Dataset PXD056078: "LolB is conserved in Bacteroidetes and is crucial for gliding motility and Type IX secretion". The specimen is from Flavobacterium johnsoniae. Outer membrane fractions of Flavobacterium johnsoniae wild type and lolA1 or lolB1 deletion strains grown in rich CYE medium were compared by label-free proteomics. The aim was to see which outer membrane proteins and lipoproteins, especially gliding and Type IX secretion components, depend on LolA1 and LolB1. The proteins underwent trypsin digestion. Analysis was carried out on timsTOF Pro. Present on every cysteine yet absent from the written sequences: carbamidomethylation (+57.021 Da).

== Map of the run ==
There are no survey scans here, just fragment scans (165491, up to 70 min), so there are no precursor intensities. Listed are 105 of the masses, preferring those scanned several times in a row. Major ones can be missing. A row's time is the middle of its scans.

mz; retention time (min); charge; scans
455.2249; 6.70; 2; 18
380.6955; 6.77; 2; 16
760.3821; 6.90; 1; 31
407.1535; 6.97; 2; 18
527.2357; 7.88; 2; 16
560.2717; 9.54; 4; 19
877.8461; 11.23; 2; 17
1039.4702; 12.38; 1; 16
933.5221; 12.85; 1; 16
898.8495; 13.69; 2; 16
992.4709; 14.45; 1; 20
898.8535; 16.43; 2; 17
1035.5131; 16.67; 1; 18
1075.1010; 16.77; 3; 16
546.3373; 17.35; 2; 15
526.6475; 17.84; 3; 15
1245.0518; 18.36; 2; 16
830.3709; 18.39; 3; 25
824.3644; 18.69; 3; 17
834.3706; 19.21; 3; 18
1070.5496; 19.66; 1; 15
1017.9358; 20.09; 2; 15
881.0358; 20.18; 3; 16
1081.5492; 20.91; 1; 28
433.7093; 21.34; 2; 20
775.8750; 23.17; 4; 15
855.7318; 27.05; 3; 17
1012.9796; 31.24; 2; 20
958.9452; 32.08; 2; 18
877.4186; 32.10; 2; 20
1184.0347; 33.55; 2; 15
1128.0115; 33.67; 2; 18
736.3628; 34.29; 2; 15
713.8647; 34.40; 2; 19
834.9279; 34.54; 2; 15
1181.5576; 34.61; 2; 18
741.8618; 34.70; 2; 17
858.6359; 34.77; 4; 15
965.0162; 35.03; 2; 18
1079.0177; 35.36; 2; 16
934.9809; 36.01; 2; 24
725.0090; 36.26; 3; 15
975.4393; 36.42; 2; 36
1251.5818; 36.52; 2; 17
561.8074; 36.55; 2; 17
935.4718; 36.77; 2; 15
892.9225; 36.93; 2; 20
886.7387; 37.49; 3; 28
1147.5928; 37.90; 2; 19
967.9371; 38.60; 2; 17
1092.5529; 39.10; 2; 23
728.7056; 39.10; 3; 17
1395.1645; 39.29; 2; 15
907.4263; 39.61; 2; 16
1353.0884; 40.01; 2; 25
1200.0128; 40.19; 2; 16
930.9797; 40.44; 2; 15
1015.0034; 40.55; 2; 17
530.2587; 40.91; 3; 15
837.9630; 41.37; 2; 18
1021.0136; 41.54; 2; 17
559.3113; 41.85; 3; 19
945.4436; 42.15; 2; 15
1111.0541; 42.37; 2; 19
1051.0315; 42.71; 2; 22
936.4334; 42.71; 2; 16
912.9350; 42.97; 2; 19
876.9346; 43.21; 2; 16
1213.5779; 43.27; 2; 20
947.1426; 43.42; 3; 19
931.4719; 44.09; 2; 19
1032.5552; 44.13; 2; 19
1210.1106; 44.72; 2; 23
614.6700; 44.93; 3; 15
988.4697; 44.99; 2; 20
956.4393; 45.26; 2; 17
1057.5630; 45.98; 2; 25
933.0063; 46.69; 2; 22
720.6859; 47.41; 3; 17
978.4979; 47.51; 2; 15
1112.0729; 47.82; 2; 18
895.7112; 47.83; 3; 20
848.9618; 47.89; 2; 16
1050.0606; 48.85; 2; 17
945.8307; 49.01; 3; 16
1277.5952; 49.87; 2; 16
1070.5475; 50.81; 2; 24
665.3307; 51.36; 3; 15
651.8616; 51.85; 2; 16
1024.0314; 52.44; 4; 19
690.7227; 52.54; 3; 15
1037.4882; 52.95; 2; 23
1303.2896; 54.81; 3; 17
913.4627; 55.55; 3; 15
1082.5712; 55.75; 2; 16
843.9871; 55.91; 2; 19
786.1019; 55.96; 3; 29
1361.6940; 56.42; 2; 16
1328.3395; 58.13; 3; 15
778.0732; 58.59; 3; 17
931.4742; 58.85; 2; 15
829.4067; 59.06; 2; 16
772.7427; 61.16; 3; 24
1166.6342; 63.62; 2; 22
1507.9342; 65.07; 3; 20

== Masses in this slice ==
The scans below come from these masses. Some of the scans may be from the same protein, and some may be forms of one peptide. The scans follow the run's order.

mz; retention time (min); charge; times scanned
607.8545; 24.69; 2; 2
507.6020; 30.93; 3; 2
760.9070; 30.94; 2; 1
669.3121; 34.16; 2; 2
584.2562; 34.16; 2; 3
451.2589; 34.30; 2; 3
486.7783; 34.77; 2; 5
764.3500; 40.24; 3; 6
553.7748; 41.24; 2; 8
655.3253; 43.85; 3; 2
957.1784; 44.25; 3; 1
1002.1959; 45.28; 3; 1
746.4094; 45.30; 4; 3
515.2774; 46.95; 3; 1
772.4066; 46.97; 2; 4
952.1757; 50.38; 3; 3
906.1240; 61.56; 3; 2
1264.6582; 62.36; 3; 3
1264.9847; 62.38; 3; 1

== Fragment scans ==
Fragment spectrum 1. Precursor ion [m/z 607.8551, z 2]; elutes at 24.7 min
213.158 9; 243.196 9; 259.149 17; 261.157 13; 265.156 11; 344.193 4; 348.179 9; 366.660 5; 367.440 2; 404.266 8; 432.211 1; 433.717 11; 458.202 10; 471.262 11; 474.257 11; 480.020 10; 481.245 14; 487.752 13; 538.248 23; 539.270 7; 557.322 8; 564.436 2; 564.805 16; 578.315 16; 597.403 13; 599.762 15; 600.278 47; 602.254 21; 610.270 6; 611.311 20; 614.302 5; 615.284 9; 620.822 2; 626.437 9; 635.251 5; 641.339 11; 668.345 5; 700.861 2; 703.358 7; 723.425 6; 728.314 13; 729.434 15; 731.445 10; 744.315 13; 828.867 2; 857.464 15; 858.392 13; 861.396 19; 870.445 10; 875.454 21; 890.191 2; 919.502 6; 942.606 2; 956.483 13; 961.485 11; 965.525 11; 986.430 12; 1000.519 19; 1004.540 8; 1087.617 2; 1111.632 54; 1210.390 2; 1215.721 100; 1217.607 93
Candidate: unknown

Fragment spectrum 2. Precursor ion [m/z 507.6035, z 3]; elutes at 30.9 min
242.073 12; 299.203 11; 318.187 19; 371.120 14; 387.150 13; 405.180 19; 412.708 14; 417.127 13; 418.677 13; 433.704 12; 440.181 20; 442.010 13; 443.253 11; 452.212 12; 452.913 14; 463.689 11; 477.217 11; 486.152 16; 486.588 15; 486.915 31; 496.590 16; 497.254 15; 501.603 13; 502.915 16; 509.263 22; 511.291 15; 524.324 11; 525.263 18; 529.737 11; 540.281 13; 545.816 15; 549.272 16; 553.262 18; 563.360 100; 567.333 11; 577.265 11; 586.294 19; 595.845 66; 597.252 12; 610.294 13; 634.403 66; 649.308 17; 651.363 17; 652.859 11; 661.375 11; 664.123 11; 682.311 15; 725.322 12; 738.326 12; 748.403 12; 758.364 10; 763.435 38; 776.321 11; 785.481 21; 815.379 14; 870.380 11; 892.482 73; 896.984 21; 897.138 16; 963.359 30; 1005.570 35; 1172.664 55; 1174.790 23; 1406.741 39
Candidate: NSEGKLEEAGLFVK (0.75)
Peak annotations: b4-NH3 = 371.120 | internal EEAG = 387.150 | parent-H2O^3+ = 501.603 | y5 = 563.360 | y10^2+ = 567.333 | y11^2+ = 595.845 | y6 = 634.403 | y12-H2O^2+ = 651.363 | b7 = 758.364 | y7 = 763.435 | b8-NH3 = 870.380 | y8 = 892.482 | y9 = 1005.570 | y11-H2O = 1172.664 | y13 = 1406.741

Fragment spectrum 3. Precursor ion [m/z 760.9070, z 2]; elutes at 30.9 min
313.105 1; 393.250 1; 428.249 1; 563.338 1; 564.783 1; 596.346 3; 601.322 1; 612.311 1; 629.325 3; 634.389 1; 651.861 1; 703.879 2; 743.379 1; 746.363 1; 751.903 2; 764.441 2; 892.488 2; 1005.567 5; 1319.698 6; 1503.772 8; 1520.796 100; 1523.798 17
Candidate: NSEGKLEEAGLFVK (0.40)
Peak annotations: y3 = 393.250 | b11^2+ = 564.783 | b6-NH3 = 612.311 | b6 = 629.325 | y6 = 634.389 | y12-NH3^2+ = 651.861 | y13^2+ = 703.879 | parent-H2O^2+ = 751.903 | y8 = 892.488 | y9 = 1005.567 | y12 = 1319.698 | parent = 1520.796

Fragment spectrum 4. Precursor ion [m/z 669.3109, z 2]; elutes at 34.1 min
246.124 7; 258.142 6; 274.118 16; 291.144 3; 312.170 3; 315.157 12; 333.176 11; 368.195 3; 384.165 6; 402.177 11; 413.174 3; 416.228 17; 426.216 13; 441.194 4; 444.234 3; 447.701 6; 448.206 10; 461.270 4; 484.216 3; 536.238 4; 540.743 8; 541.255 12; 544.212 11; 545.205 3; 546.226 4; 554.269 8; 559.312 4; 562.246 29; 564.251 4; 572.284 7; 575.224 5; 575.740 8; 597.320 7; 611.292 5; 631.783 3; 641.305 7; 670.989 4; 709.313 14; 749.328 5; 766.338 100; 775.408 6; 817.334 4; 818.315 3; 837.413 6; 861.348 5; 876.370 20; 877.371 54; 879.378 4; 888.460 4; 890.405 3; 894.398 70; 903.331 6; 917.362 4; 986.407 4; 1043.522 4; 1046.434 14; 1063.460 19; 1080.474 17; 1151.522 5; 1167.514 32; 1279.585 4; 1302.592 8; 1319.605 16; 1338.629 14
Candidate: GISWQGFNDEGK (0.99)
Source protein: Hypothetical lipoprotein (Fjoh_0405, A5FMX3)
Peak annotations: internal SW-CO = 246.124 | b3 = 258.142 | internal SW = 274.118 | y3 = 333.176 | internal SWQ-H2O = 384.165 | internal SWQ = 402.177 | b4-H2O = 426.216 | y8^2+ = 447.701 | y4 = 448.206 | y9^2+ = 540.743 | b5-H2O = 554.269 | y5 = 562.246 | b5 = 572.284 | y10-NH3^2+ = 575.740 | b6-H2O = 611.292 | y11-H2O^2+ = 631.783 | y6 = 709.313 | y7 = 766.338 | y8-H2O = 876.370 | y8-NH3 = 877.371 | b8 = 890.405 | y8 = 894.398 | y9-NH3 = 1063.460 | y9 = 1080.474 | y10 = 1167.514

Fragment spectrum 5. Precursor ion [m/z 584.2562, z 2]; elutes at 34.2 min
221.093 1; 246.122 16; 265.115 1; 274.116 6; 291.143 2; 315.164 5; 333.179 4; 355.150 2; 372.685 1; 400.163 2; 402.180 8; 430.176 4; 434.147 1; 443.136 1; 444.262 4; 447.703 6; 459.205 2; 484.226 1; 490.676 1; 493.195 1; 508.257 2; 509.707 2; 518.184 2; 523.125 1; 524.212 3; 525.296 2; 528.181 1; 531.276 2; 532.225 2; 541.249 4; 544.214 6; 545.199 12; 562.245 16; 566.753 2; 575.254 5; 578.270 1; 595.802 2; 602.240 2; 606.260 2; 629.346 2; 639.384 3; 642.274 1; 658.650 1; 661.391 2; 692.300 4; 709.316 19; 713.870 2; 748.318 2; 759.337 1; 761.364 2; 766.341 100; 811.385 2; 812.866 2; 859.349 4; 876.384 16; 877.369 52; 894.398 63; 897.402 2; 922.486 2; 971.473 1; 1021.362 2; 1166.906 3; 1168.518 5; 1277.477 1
Compared with scan 4, this peptide measures about 170.11 Da lighter. The peaks in common include scan 4's y3, y5, y6, y7, y8 and y8^2+. Moved by the same mass: scan 4's b5 to 402.180 (b3 here).
Candidate: SWQGFNDEGK (0.99)
Source protein: Hypothetical lipoprotein (Fjoh_0405, A5FMX3)
Peak annotations: a2 = 246.122 | b2 = 274.116 | y3-H2O = 315.164 | y3 = 333.179 | b3 = 402.180 | y8^2+ = 447.703 | b4 = 459.205 | y9-NH3^2+ = 532.225 | y5 = 562.245 | parent-H2O^2+ = 575.254 | a5 = 578.270 | b5 = 606.260 | y6-NH3 = 692.300 | y6 = 709.316 | y7-H2O = 748.318 | y7 = 766.341 | y8-H2O = 876.384 | y8-NH3 = 877.369 | y8 = 894.398

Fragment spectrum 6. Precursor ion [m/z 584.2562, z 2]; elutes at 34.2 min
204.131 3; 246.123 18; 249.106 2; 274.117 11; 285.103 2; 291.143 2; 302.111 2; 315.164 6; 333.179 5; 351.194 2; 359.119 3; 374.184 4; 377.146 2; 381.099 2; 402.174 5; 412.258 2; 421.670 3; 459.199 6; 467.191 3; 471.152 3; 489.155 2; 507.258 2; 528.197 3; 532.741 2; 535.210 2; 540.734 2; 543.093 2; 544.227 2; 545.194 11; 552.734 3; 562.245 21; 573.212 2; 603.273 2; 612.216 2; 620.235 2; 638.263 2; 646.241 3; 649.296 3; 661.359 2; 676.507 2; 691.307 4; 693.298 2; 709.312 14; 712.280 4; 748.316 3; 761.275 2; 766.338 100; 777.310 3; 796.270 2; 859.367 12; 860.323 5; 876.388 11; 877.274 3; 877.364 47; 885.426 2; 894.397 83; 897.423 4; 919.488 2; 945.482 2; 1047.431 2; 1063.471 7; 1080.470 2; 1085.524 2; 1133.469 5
The same precursor as scan 5 and at about the same time. Recurring here: scan 5's b2, b3, b4, y3, y5, y6, y7 and y8.
Candidate: SWQGFNDEGK (0.99)
Source protein: Hypothetical lipoprotein (Fjoh_0405, A5FMX3)
Peak annotations: y2 = 204.131 | a2 = 246.123 | b2 = 274.117 | y3-H2O = 315.164 | y3 = 333.179 | internal NDE = 359.119 | a3 = 374.184 | internal FND = 377.146 | b3 = 402.174 | b4 = 459.199 | y9^2+ = 540.734 | y5-H2O = 544.227 | y5 = 562.245 | y6-H2O = 691.307 | y6 = 709.312 | y7-H2O = 748.316 | y7 = 766.338 | y8-H2O = 876.388 | y8-NH3 = 877.364 | y8 = 894.397 | y9 = 1080.470

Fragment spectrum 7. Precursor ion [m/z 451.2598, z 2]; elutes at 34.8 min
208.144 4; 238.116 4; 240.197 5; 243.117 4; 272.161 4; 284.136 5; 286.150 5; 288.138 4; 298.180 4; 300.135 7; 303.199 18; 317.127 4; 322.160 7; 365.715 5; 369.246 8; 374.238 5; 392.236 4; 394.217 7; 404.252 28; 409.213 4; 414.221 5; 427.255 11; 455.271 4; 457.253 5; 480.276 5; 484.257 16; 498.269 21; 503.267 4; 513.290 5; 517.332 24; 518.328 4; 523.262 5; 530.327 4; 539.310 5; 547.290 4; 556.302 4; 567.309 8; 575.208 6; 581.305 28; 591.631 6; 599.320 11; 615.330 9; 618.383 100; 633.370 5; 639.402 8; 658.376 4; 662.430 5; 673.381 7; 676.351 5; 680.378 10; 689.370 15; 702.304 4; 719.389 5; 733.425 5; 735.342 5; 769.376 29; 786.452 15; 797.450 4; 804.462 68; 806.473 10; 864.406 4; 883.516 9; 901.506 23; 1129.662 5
Candidate: PWTLTVGK (0.99)
Source protein: Hypothetical lipoprotein (Fjoh_0405, A5FMX3)
Peak annotations: b2 = 284.136 | y3 = 303.199 | y7-NH3^2+ = 394.217 | y4 = 404.252 | b4 = 498.269 | y5 = 517.332 | b5-H2O = 581.305 | b5 = 599.320 | y6 = 618.383 | b6-H2O = 680.378 | y7-H2O = 786.452 | y7 = 804.462

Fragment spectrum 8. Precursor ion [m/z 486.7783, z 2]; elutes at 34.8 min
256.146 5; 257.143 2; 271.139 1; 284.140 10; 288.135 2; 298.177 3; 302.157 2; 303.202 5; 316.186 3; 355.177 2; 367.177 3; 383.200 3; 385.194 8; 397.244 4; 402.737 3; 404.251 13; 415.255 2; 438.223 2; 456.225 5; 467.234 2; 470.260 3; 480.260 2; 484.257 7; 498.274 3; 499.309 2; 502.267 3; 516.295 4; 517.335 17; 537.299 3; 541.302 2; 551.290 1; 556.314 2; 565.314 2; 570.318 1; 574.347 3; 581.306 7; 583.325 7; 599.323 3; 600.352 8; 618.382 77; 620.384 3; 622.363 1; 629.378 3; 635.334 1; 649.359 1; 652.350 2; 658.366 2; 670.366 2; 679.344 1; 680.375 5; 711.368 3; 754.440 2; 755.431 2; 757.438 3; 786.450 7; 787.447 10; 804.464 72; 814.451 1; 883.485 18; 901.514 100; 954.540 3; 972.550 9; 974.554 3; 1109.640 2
Relative to scan 7, the neutral mass is about 71.04 Da heavier. Shared peaks include that scan's y3, y4, y5, y6 and y7. Shifted by that mass: that scan's b2 to 355.177 (b3 here).
Candidate: APWTLTVGK (0.99)
Source protein: Hypothetical lipoprotein (Fjoh_0405, A5FMX3)
Peak annotations: internal PW-CO = 256.146 | internal PW = 284.140 | internal WT = 288.135 | internal TLT-H2O = 298.177 | y3 = 303.202 | internal TLT = 316.186 | b3 = 355.177 | y7^2+ = 402.737 | y4 = 404.251 | internal TLTV = 415.255 | b4 = 456.225 | internal PWTL = 498.274 | internal WTLT = 502.267 | y5 = 517.335 | internal PWTLT = 599.323 | y6 = 618.382 | b6-H2O = 652.350 | y7-H2O = 786.450 | y7 = 804.464 | y8 = 901.514 | parent = 972.550

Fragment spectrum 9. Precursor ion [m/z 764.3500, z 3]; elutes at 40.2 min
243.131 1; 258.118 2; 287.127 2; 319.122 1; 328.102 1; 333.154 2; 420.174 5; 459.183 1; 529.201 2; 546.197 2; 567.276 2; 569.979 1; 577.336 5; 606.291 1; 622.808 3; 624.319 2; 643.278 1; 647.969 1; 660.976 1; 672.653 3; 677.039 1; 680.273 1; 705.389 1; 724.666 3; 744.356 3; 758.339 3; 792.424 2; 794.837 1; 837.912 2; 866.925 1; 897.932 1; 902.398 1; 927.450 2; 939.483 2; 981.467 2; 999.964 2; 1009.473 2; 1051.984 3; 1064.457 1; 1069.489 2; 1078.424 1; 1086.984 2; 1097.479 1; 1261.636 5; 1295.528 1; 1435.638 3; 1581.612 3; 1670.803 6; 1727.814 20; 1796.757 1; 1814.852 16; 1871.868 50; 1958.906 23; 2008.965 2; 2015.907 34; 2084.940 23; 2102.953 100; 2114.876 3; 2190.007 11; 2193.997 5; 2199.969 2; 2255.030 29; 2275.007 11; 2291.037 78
Candidate: unassigned

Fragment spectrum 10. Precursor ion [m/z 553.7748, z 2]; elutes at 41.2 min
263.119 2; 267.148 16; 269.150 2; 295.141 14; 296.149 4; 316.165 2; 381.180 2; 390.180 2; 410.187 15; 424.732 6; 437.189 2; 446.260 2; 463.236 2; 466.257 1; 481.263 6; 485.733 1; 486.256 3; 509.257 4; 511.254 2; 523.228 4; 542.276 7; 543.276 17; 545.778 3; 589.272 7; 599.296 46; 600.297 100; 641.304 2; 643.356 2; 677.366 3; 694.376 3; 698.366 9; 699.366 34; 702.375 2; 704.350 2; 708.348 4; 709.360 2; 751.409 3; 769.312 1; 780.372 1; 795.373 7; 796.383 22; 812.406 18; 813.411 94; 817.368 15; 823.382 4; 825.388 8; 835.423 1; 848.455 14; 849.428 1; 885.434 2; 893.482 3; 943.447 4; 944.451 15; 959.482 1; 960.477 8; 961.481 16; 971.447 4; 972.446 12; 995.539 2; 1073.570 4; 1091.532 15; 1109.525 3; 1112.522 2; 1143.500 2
Candidate: no reliable match

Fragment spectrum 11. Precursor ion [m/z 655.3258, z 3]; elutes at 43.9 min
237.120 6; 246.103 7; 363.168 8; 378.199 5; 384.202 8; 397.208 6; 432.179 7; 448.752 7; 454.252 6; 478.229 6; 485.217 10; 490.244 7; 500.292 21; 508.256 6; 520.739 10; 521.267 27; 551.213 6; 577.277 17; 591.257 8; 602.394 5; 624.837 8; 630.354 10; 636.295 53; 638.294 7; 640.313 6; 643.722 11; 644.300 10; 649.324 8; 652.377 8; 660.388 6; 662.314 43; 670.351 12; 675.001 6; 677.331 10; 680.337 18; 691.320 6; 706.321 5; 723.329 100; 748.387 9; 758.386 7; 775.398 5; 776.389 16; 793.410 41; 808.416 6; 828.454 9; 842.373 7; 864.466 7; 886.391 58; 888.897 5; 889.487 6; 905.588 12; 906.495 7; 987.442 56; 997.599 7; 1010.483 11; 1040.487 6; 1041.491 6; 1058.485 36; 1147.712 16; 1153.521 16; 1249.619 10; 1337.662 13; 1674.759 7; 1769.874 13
Candidate: TGSYSLAILATYSDGSTTR (0.90)
Source protein: Hypothetical lipoprotein (Fjoh_0405, A5FMX3)
Peak annotations: y9-H2O^2+ = 485.217 | y10-H2O^2+ = 520.739 | y5 = 521.267 | y11-H2O^2+ = 577.277 | y6 = 636.295 | parent-H2O^3+ = 649.324 | b7-H2O = 662.314 | y7 = 723.329 | b8-H2O = 775.398 | b8 = 793.410 | y8 = 886.391 | b9 = 906.495 | y9 = 987.442 | y10 = 1058.485 | y13-H2O = 1337.662

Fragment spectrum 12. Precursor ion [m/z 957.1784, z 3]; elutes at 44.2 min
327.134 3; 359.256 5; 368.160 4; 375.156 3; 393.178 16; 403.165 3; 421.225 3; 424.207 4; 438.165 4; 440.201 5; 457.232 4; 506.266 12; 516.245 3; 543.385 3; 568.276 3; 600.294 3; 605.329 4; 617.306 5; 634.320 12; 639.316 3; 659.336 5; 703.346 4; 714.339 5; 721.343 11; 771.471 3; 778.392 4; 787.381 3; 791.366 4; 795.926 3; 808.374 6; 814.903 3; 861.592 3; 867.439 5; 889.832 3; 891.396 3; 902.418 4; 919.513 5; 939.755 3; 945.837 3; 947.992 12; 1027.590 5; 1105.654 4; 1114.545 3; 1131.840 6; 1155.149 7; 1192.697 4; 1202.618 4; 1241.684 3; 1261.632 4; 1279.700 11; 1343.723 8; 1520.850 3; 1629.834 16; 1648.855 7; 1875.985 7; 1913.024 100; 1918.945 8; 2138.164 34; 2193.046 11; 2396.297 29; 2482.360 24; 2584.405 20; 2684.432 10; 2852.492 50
Candidate: not identified

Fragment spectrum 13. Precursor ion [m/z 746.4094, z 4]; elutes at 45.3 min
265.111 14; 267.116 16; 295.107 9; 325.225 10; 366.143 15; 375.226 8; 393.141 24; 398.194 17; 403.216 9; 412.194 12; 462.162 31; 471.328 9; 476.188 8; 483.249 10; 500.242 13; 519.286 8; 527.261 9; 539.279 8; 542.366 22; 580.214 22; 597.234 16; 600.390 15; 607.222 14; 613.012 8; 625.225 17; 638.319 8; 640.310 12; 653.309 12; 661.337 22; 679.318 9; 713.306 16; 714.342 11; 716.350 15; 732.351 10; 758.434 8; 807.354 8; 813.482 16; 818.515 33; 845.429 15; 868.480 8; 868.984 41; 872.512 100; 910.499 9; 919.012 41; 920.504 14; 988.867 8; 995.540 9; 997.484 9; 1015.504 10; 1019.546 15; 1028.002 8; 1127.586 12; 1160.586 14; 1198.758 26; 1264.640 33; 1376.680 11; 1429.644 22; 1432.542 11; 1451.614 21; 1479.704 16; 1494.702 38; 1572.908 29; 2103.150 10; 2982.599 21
Candidate: LANTTSSGISTITYGDTTPALVYIAPVKK (0.90)
Source protein: Hypothetical lipoprotein (Fjoh_0405, A5FMX3)
Peak annotations: internal PVK = 325.225 | internal STIT = 403.216 | y4 = 471.328 | b5-H2O = 483.249 | y5 = 542.366 | y17^3+ = 613.012 | b8-H2O = 714.342 | b8 = 732.351 | y14^2+ = 758.434 | y7 = 818.515 | b9 = 845.429 | y16^2+ = 868.480 | y17-NH3^2+ = 910.499 | y17^2+ = 919.012 | b11-H2O = 1015.504 | y11 = 1198.758 | y15 = 1572.908 | parent = 2982.599

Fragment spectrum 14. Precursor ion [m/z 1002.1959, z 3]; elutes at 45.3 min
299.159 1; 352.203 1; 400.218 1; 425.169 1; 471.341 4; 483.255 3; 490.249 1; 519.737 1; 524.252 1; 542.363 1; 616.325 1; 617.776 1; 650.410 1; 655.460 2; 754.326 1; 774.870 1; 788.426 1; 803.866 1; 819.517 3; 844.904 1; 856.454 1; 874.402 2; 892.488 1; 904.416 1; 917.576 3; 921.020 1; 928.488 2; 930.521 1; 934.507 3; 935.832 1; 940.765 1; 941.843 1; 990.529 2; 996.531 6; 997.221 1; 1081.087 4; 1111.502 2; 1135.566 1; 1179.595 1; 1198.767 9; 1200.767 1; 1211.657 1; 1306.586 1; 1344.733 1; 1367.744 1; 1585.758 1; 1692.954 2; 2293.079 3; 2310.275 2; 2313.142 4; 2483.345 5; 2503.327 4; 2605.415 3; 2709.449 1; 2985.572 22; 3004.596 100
Candidate: LANTTSSGISTITYGDTTPALVYIAPVKK and a sodium ion in place of a proton (+21.982 Da), position not fixed by the fragments (0.40)
Source protein: Hypothetical lipoprotein (Fjoh_0405, A5FMX3), if the peptide is right
Peak annotations: b4 = 400.218 | y4 = 471.341 | b5-H2O = 483.255 | y5 = 542.363 | y12^2+ = 650.410 | y6 = 655.460 | y8 = 917.576 | parent-NH3^3+ = 996.531 | y11 = 1198.767 | y26-H2O^2+ = 1344.733 | y25 = 2605.415 | parent = 3004.596

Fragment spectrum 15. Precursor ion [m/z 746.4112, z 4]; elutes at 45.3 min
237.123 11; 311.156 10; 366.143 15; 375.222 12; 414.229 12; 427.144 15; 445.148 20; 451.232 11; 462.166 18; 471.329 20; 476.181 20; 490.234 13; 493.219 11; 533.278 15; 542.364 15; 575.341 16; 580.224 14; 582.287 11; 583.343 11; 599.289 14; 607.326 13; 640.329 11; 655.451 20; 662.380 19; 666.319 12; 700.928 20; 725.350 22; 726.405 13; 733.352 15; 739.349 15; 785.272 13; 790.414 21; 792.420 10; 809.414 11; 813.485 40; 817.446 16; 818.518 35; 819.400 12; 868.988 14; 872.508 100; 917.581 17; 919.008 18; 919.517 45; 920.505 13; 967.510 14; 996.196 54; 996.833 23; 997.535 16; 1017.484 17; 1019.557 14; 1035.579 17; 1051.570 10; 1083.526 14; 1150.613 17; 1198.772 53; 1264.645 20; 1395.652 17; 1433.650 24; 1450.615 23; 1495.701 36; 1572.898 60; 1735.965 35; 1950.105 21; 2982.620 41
The same precursor as scan 13 and at about the same time. The peaks in common include that scan's y4, y5, y7, y15 and y17^2+.
Candidate: LANTTSSGISTITYGDTTPALVYIAPVKK (0.90)
Source protein: Hypothetical lipoprotein (Fjoh_0405, A5FMX3)
Peak annotations: y4 = 471.329 | y5 = 542.364 | y6 = 655.451 | y13^2+ = 700.928 | y7 = 818.518 | y8 = 917.581 | y17^2+ = 919.008 | y15 = 1572.898 | y16 = 1735.965 | y18 = 1950.105 | parent = 2982.620

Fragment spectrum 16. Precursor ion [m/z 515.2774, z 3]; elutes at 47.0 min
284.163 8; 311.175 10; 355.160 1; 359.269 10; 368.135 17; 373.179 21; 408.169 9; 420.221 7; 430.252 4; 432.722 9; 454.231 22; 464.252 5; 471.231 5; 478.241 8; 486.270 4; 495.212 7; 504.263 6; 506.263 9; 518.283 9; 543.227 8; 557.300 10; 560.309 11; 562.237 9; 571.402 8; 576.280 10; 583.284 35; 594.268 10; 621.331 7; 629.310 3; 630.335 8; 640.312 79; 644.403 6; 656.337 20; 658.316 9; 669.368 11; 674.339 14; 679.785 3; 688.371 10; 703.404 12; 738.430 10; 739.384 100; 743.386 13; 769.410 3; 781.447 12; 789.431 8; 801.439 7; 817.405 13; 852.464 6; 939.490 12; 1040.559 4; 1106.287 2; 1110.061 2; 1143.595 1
Candidate: STTTITSIVGYWSK (0.90)
Source protein: Hypothetical lipoprotein (Fjoh_0405, A5FMX3)
Peak annotations: b4-H2O = 373.179 | y3 = 420.221 | b5 = 504.263 | y4 = 583.284 | y5 = 640.312 | y12-H2O^2+ = 669.368 | b7-H2O = 674.339 | y6 = 739.384 | y7 = 852.464 | y8 = 939.490 | y9 = 1040.559

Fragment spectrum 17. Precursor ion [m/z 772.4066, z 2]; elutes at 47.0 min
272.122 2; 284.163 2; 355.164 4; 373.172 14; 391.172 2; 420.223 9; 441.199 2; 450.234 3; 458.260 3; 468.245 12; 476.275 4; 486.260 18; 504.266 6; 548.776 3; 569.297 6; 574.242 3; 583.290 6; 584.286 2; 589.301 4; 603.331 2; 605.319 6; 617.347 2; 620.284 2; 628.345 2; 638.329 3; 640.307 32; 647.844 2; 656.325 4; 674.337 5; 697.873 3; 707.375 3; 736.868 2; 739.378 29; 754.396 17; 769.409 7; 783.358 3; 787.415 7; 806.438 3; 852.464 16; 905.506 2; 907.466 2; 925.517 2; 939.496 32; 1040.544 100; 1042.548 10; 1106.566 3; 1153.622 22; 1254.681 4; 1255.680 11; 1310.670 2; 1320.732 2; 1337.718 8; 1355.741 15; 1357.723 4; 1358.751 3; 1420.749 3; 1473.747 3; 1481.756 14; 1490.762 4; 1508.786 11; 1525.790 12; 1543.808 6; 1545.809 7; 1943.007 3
Same neutral mass as scan 16, at another charge and at about the same time. Shared peaks include that scan's b5, y3, y4, y5, y6, y7, y8 and y9.
Candidate: STTTITSIVGYWSK (0.99)
Source protein: Hypothetical lipoprotein (Fjoh_0405, A5FMX3)
Peak annotations: b3-H2O = 272.122 | b4-H2O = 373.172 | y3 = 420.223 | a5 = 476.275 | b5-H2O = 486.260 | b5 = 504.266 | y4 = 583.290 | b6 = 605.319 | y5 = 640.307 | b7-H2O = 674.337 | y6 = 739.378 | b8-H2O = 787.415 | y7 = 852.464 | y8 = 939.496 | y9 = 1040.544 | b11-H2O = 1106.566 | y10 = 1153.622 | y11 = 1254.681 | b12 = 1310.670 | y12-H2O = 1337.718 | y12 = 1355.741 | parent = 1543.808

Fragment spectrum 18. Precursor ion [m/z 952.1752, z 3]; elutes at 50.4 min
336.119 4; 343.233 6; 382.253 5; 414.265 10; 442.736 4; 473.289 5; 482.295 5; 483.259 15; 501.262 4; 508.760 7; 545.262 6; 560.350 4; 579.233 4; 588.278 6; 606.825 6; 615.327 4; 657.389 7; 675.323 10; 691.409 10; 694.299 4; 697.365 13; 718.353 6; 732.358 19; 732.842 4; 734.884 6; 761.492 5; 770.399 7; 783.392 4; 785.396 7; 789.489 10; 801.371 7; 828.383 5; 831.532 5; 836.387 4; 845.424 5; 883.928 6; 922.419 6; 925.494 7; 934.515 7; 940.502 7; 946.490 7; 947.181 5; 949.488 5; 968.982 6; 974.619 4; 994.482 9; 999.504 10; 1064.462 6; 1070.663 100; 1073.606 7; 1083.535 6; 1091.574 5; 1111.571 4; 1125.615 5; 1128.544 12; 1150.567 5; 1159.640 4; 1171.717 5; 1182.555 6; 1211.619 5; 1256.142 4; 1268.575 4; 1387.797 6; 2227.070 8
Relative to scan 13, this peptide measures about 128.10 Da lighter. Recurring here: scan 13's b8 and b9. Moved by the same mass: that scan's y4 to 343.233 (y3 here), y5 to 414.265 (y4 here), y11 to 1070.663 (y10 here).
Candidate: LANTTSSGISTITYGDTTPALVYIAPVK (0.90)
Source protein: Hypothetical lipoprotein (Fjoh_0405, A5FMX3)
Peak annotations: internal YGD = 336.119 | y3 = 343.233 | y4 = 414.265 | b5-H2O = 483.259 | b5 = 501.262 | b7 = 675.323 | b8 = 732.358 | y7 = 789.489 | b9 = 845.424 | parent-NH3^3+ = 946.490 | y10 = 1070.663 | y22-NH3^2+ = 1125.615 | y11 = 1171.717 | y13 = 1387.797

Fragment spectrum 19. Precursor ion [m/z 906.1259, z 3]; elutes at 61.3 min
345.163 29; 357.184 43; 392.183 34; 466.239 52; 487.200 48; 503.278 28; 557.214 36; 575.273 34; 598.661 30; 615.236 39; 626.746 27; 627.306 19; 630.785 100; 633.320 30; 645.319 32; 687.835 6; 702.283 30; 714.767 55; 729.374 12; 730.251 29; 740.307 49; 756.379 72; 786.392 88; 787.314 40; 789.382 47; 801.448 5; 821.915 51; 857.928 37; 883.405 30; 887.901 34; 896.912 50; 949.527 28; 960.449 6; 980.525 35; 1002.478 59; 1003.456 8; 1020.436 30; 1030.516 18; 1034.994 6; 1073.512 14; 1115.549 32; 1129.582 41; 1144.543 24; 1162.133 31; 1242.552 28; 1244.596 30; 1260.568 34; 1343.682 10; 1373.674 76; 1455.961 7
Candidate: unknown

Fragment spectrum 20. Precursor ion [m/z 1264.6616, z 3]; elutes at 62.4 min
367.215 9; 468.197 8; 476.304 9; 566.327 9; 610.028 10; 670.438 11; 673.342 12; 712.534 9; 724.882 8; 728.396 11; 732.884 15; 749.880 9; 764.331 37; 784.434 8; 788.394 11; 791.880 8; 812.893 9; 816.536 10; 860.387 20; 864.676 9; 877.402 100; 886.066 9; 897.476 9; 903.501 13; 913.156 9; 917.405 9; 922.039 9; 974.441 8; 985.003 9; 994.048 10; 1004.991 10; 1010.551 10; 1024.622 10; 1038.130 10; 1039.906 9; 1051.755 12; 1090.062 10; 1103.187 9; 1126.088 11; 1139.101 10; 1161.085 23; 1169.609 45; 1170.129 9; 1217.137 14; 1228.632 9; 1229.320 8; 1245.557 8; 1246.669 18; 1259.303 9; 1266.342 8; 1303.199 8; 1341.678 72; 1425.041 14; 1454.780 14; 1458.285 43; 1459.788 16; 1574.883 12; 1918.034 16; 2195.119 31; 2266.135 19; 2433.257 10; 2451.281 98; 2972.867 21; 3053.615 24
Candidate: NDSGTFAALPLTLTNGAQPVNLAAIPYTTYGGLVAGDK (0.60)
Source protein: Hypothetical lipoprotein (Fjoh_0405, A5FMX3), if the peptide is right
Peak annotations: b8 = 764.331 | b9-NH3 = 860.387 | b9 = 877.402 | b10 = 974.441 | y20^2+ = 1010.551 | y13 = 1341.678 | y14 = 1454.780 | y29^2+ = 1458.285 | b25-H2O = 2433.257 | b25 = 2451.281

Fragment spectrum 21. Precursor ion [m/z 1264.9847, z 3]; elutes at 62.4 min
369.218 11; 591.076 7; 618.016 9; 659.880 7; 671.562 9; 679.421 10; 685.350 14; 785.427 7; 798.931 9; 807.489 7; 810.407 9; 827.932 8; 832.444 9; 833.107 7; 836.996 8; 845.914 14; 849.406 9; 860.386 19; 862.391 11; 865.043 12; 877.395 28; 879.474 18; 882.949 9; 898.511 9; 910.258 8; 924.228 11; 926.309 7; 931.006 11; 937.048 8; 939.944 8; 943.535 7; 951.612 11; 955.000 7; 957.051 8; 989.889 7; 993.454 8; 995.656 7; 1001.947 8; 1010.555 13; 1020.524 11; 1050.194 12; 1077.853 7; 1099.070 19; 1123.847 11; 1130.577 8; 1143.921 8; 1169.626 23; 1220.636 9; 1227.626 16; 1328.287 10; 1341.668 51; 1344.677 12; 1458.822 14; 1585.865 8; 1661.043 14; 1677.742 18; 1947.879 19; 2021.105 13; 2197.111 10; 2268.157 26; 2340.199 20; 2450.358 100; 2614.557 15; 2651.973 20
Candidate: NDSGTFAALPLTLTN[+0.9840]GAQPVNLAAIPYTTYGGLVAGDK (0.30); or N[+0.9840]DSGTFAALPLTLTNGAQPVNLAAIPYTTYGGLVAGDK (0.05)
Source protein: Hypothetical lipoprotein (Fjoh_0405, A5FMX3), if the peptide is right
Peak annotations for the leading candidate: y16^2+ = 798.931 | b9-NH3 = 860.386 | b9 = 877.395 | y9 = 879.474 | y20^2+ = 1010.555 | y13 = 1341.668 | y27-H2O^2+ = 1344.677 | b22 = 2197.111 | b23 = 2268.157

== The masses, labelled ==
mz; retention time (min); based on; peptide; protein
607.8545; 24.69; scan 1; unknown; -
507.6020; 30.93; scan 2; NSEGKLEEAGLFVK (uncertain); -
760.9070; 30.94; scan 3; NSEGKLEEAGLFVK (only a guess); -
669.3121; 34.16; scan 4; GISWQGFNDEGK; Hypothetical lipoprotein (A5FMX3)
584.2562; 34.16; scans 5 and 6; SWQGFNDEGK; Hypothetical lipoprotein (A5FMX3)
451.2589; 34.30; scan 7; PWTLTVGK; Hypothetical lipoprotein (A5FMX3)
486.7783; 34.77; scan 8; APWTLTVGK; Hypothetical lipoprotein (A5FMX3)
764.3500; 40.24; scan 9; unknown; -
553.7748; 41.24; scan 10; unknown; -
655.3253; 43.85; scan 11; TGSYSLAILATYSDGSTTR; Hypothetical lipoprotein (A5FMX3)
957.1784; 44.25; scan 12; unknown; -
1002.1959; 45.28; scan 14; LANTTSSGISTITYGDTTPALVYIAPVKK and a sodium ion in place of a proton (+21.982 Da), position not fixed by the fragments (only a guess); Hypothetical lipoprotein (A5FMX3), if the peptide is right
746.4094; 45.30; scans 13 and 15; LANTTSSGISTITYGDTTPALVYIAPVKK; Hypothetical lipoprotein (A5FMX3)
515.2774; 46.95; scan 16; STTTITSIVGYWSK; Hypothetical lipoprotein (A5FMX3)
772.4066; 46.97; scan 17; STTTITSIVGYWSK; Hypothetical lipoprotein (A5FMX3)
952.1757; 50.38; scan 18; LANTTSSGISTITYGDTTPALVYIAPVK; Hypothetical lipoprotein (A5FMX3)
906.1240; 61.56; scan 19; unknown; -
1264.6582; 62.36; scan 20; NDSGTFAALPLTLTNGAQPVNLAAIPYTTYGGLVAGDK (uncertain); Hypothetical lipoprotein (A5FMX3), if the peptide is right
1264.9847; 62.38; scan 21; NDSGTFAALPLTLTN[+0.9840]GAQPVNLAAIPYTTYGGLVAGDK (only a guess); Hypothetical lipoprotein (A5FMX3), if the peptide is right

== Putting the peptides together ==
- Scans 4, 5, 6, 7, 8, 11, 13, 15, 16, 17 and 18: 8 peptides of Hypothetical lipoprotein (Fjoh_0405, A5FMX3). These scans cover residues 124-206 of its 272 residues. Scans 14, 20 and 21 may belong here too.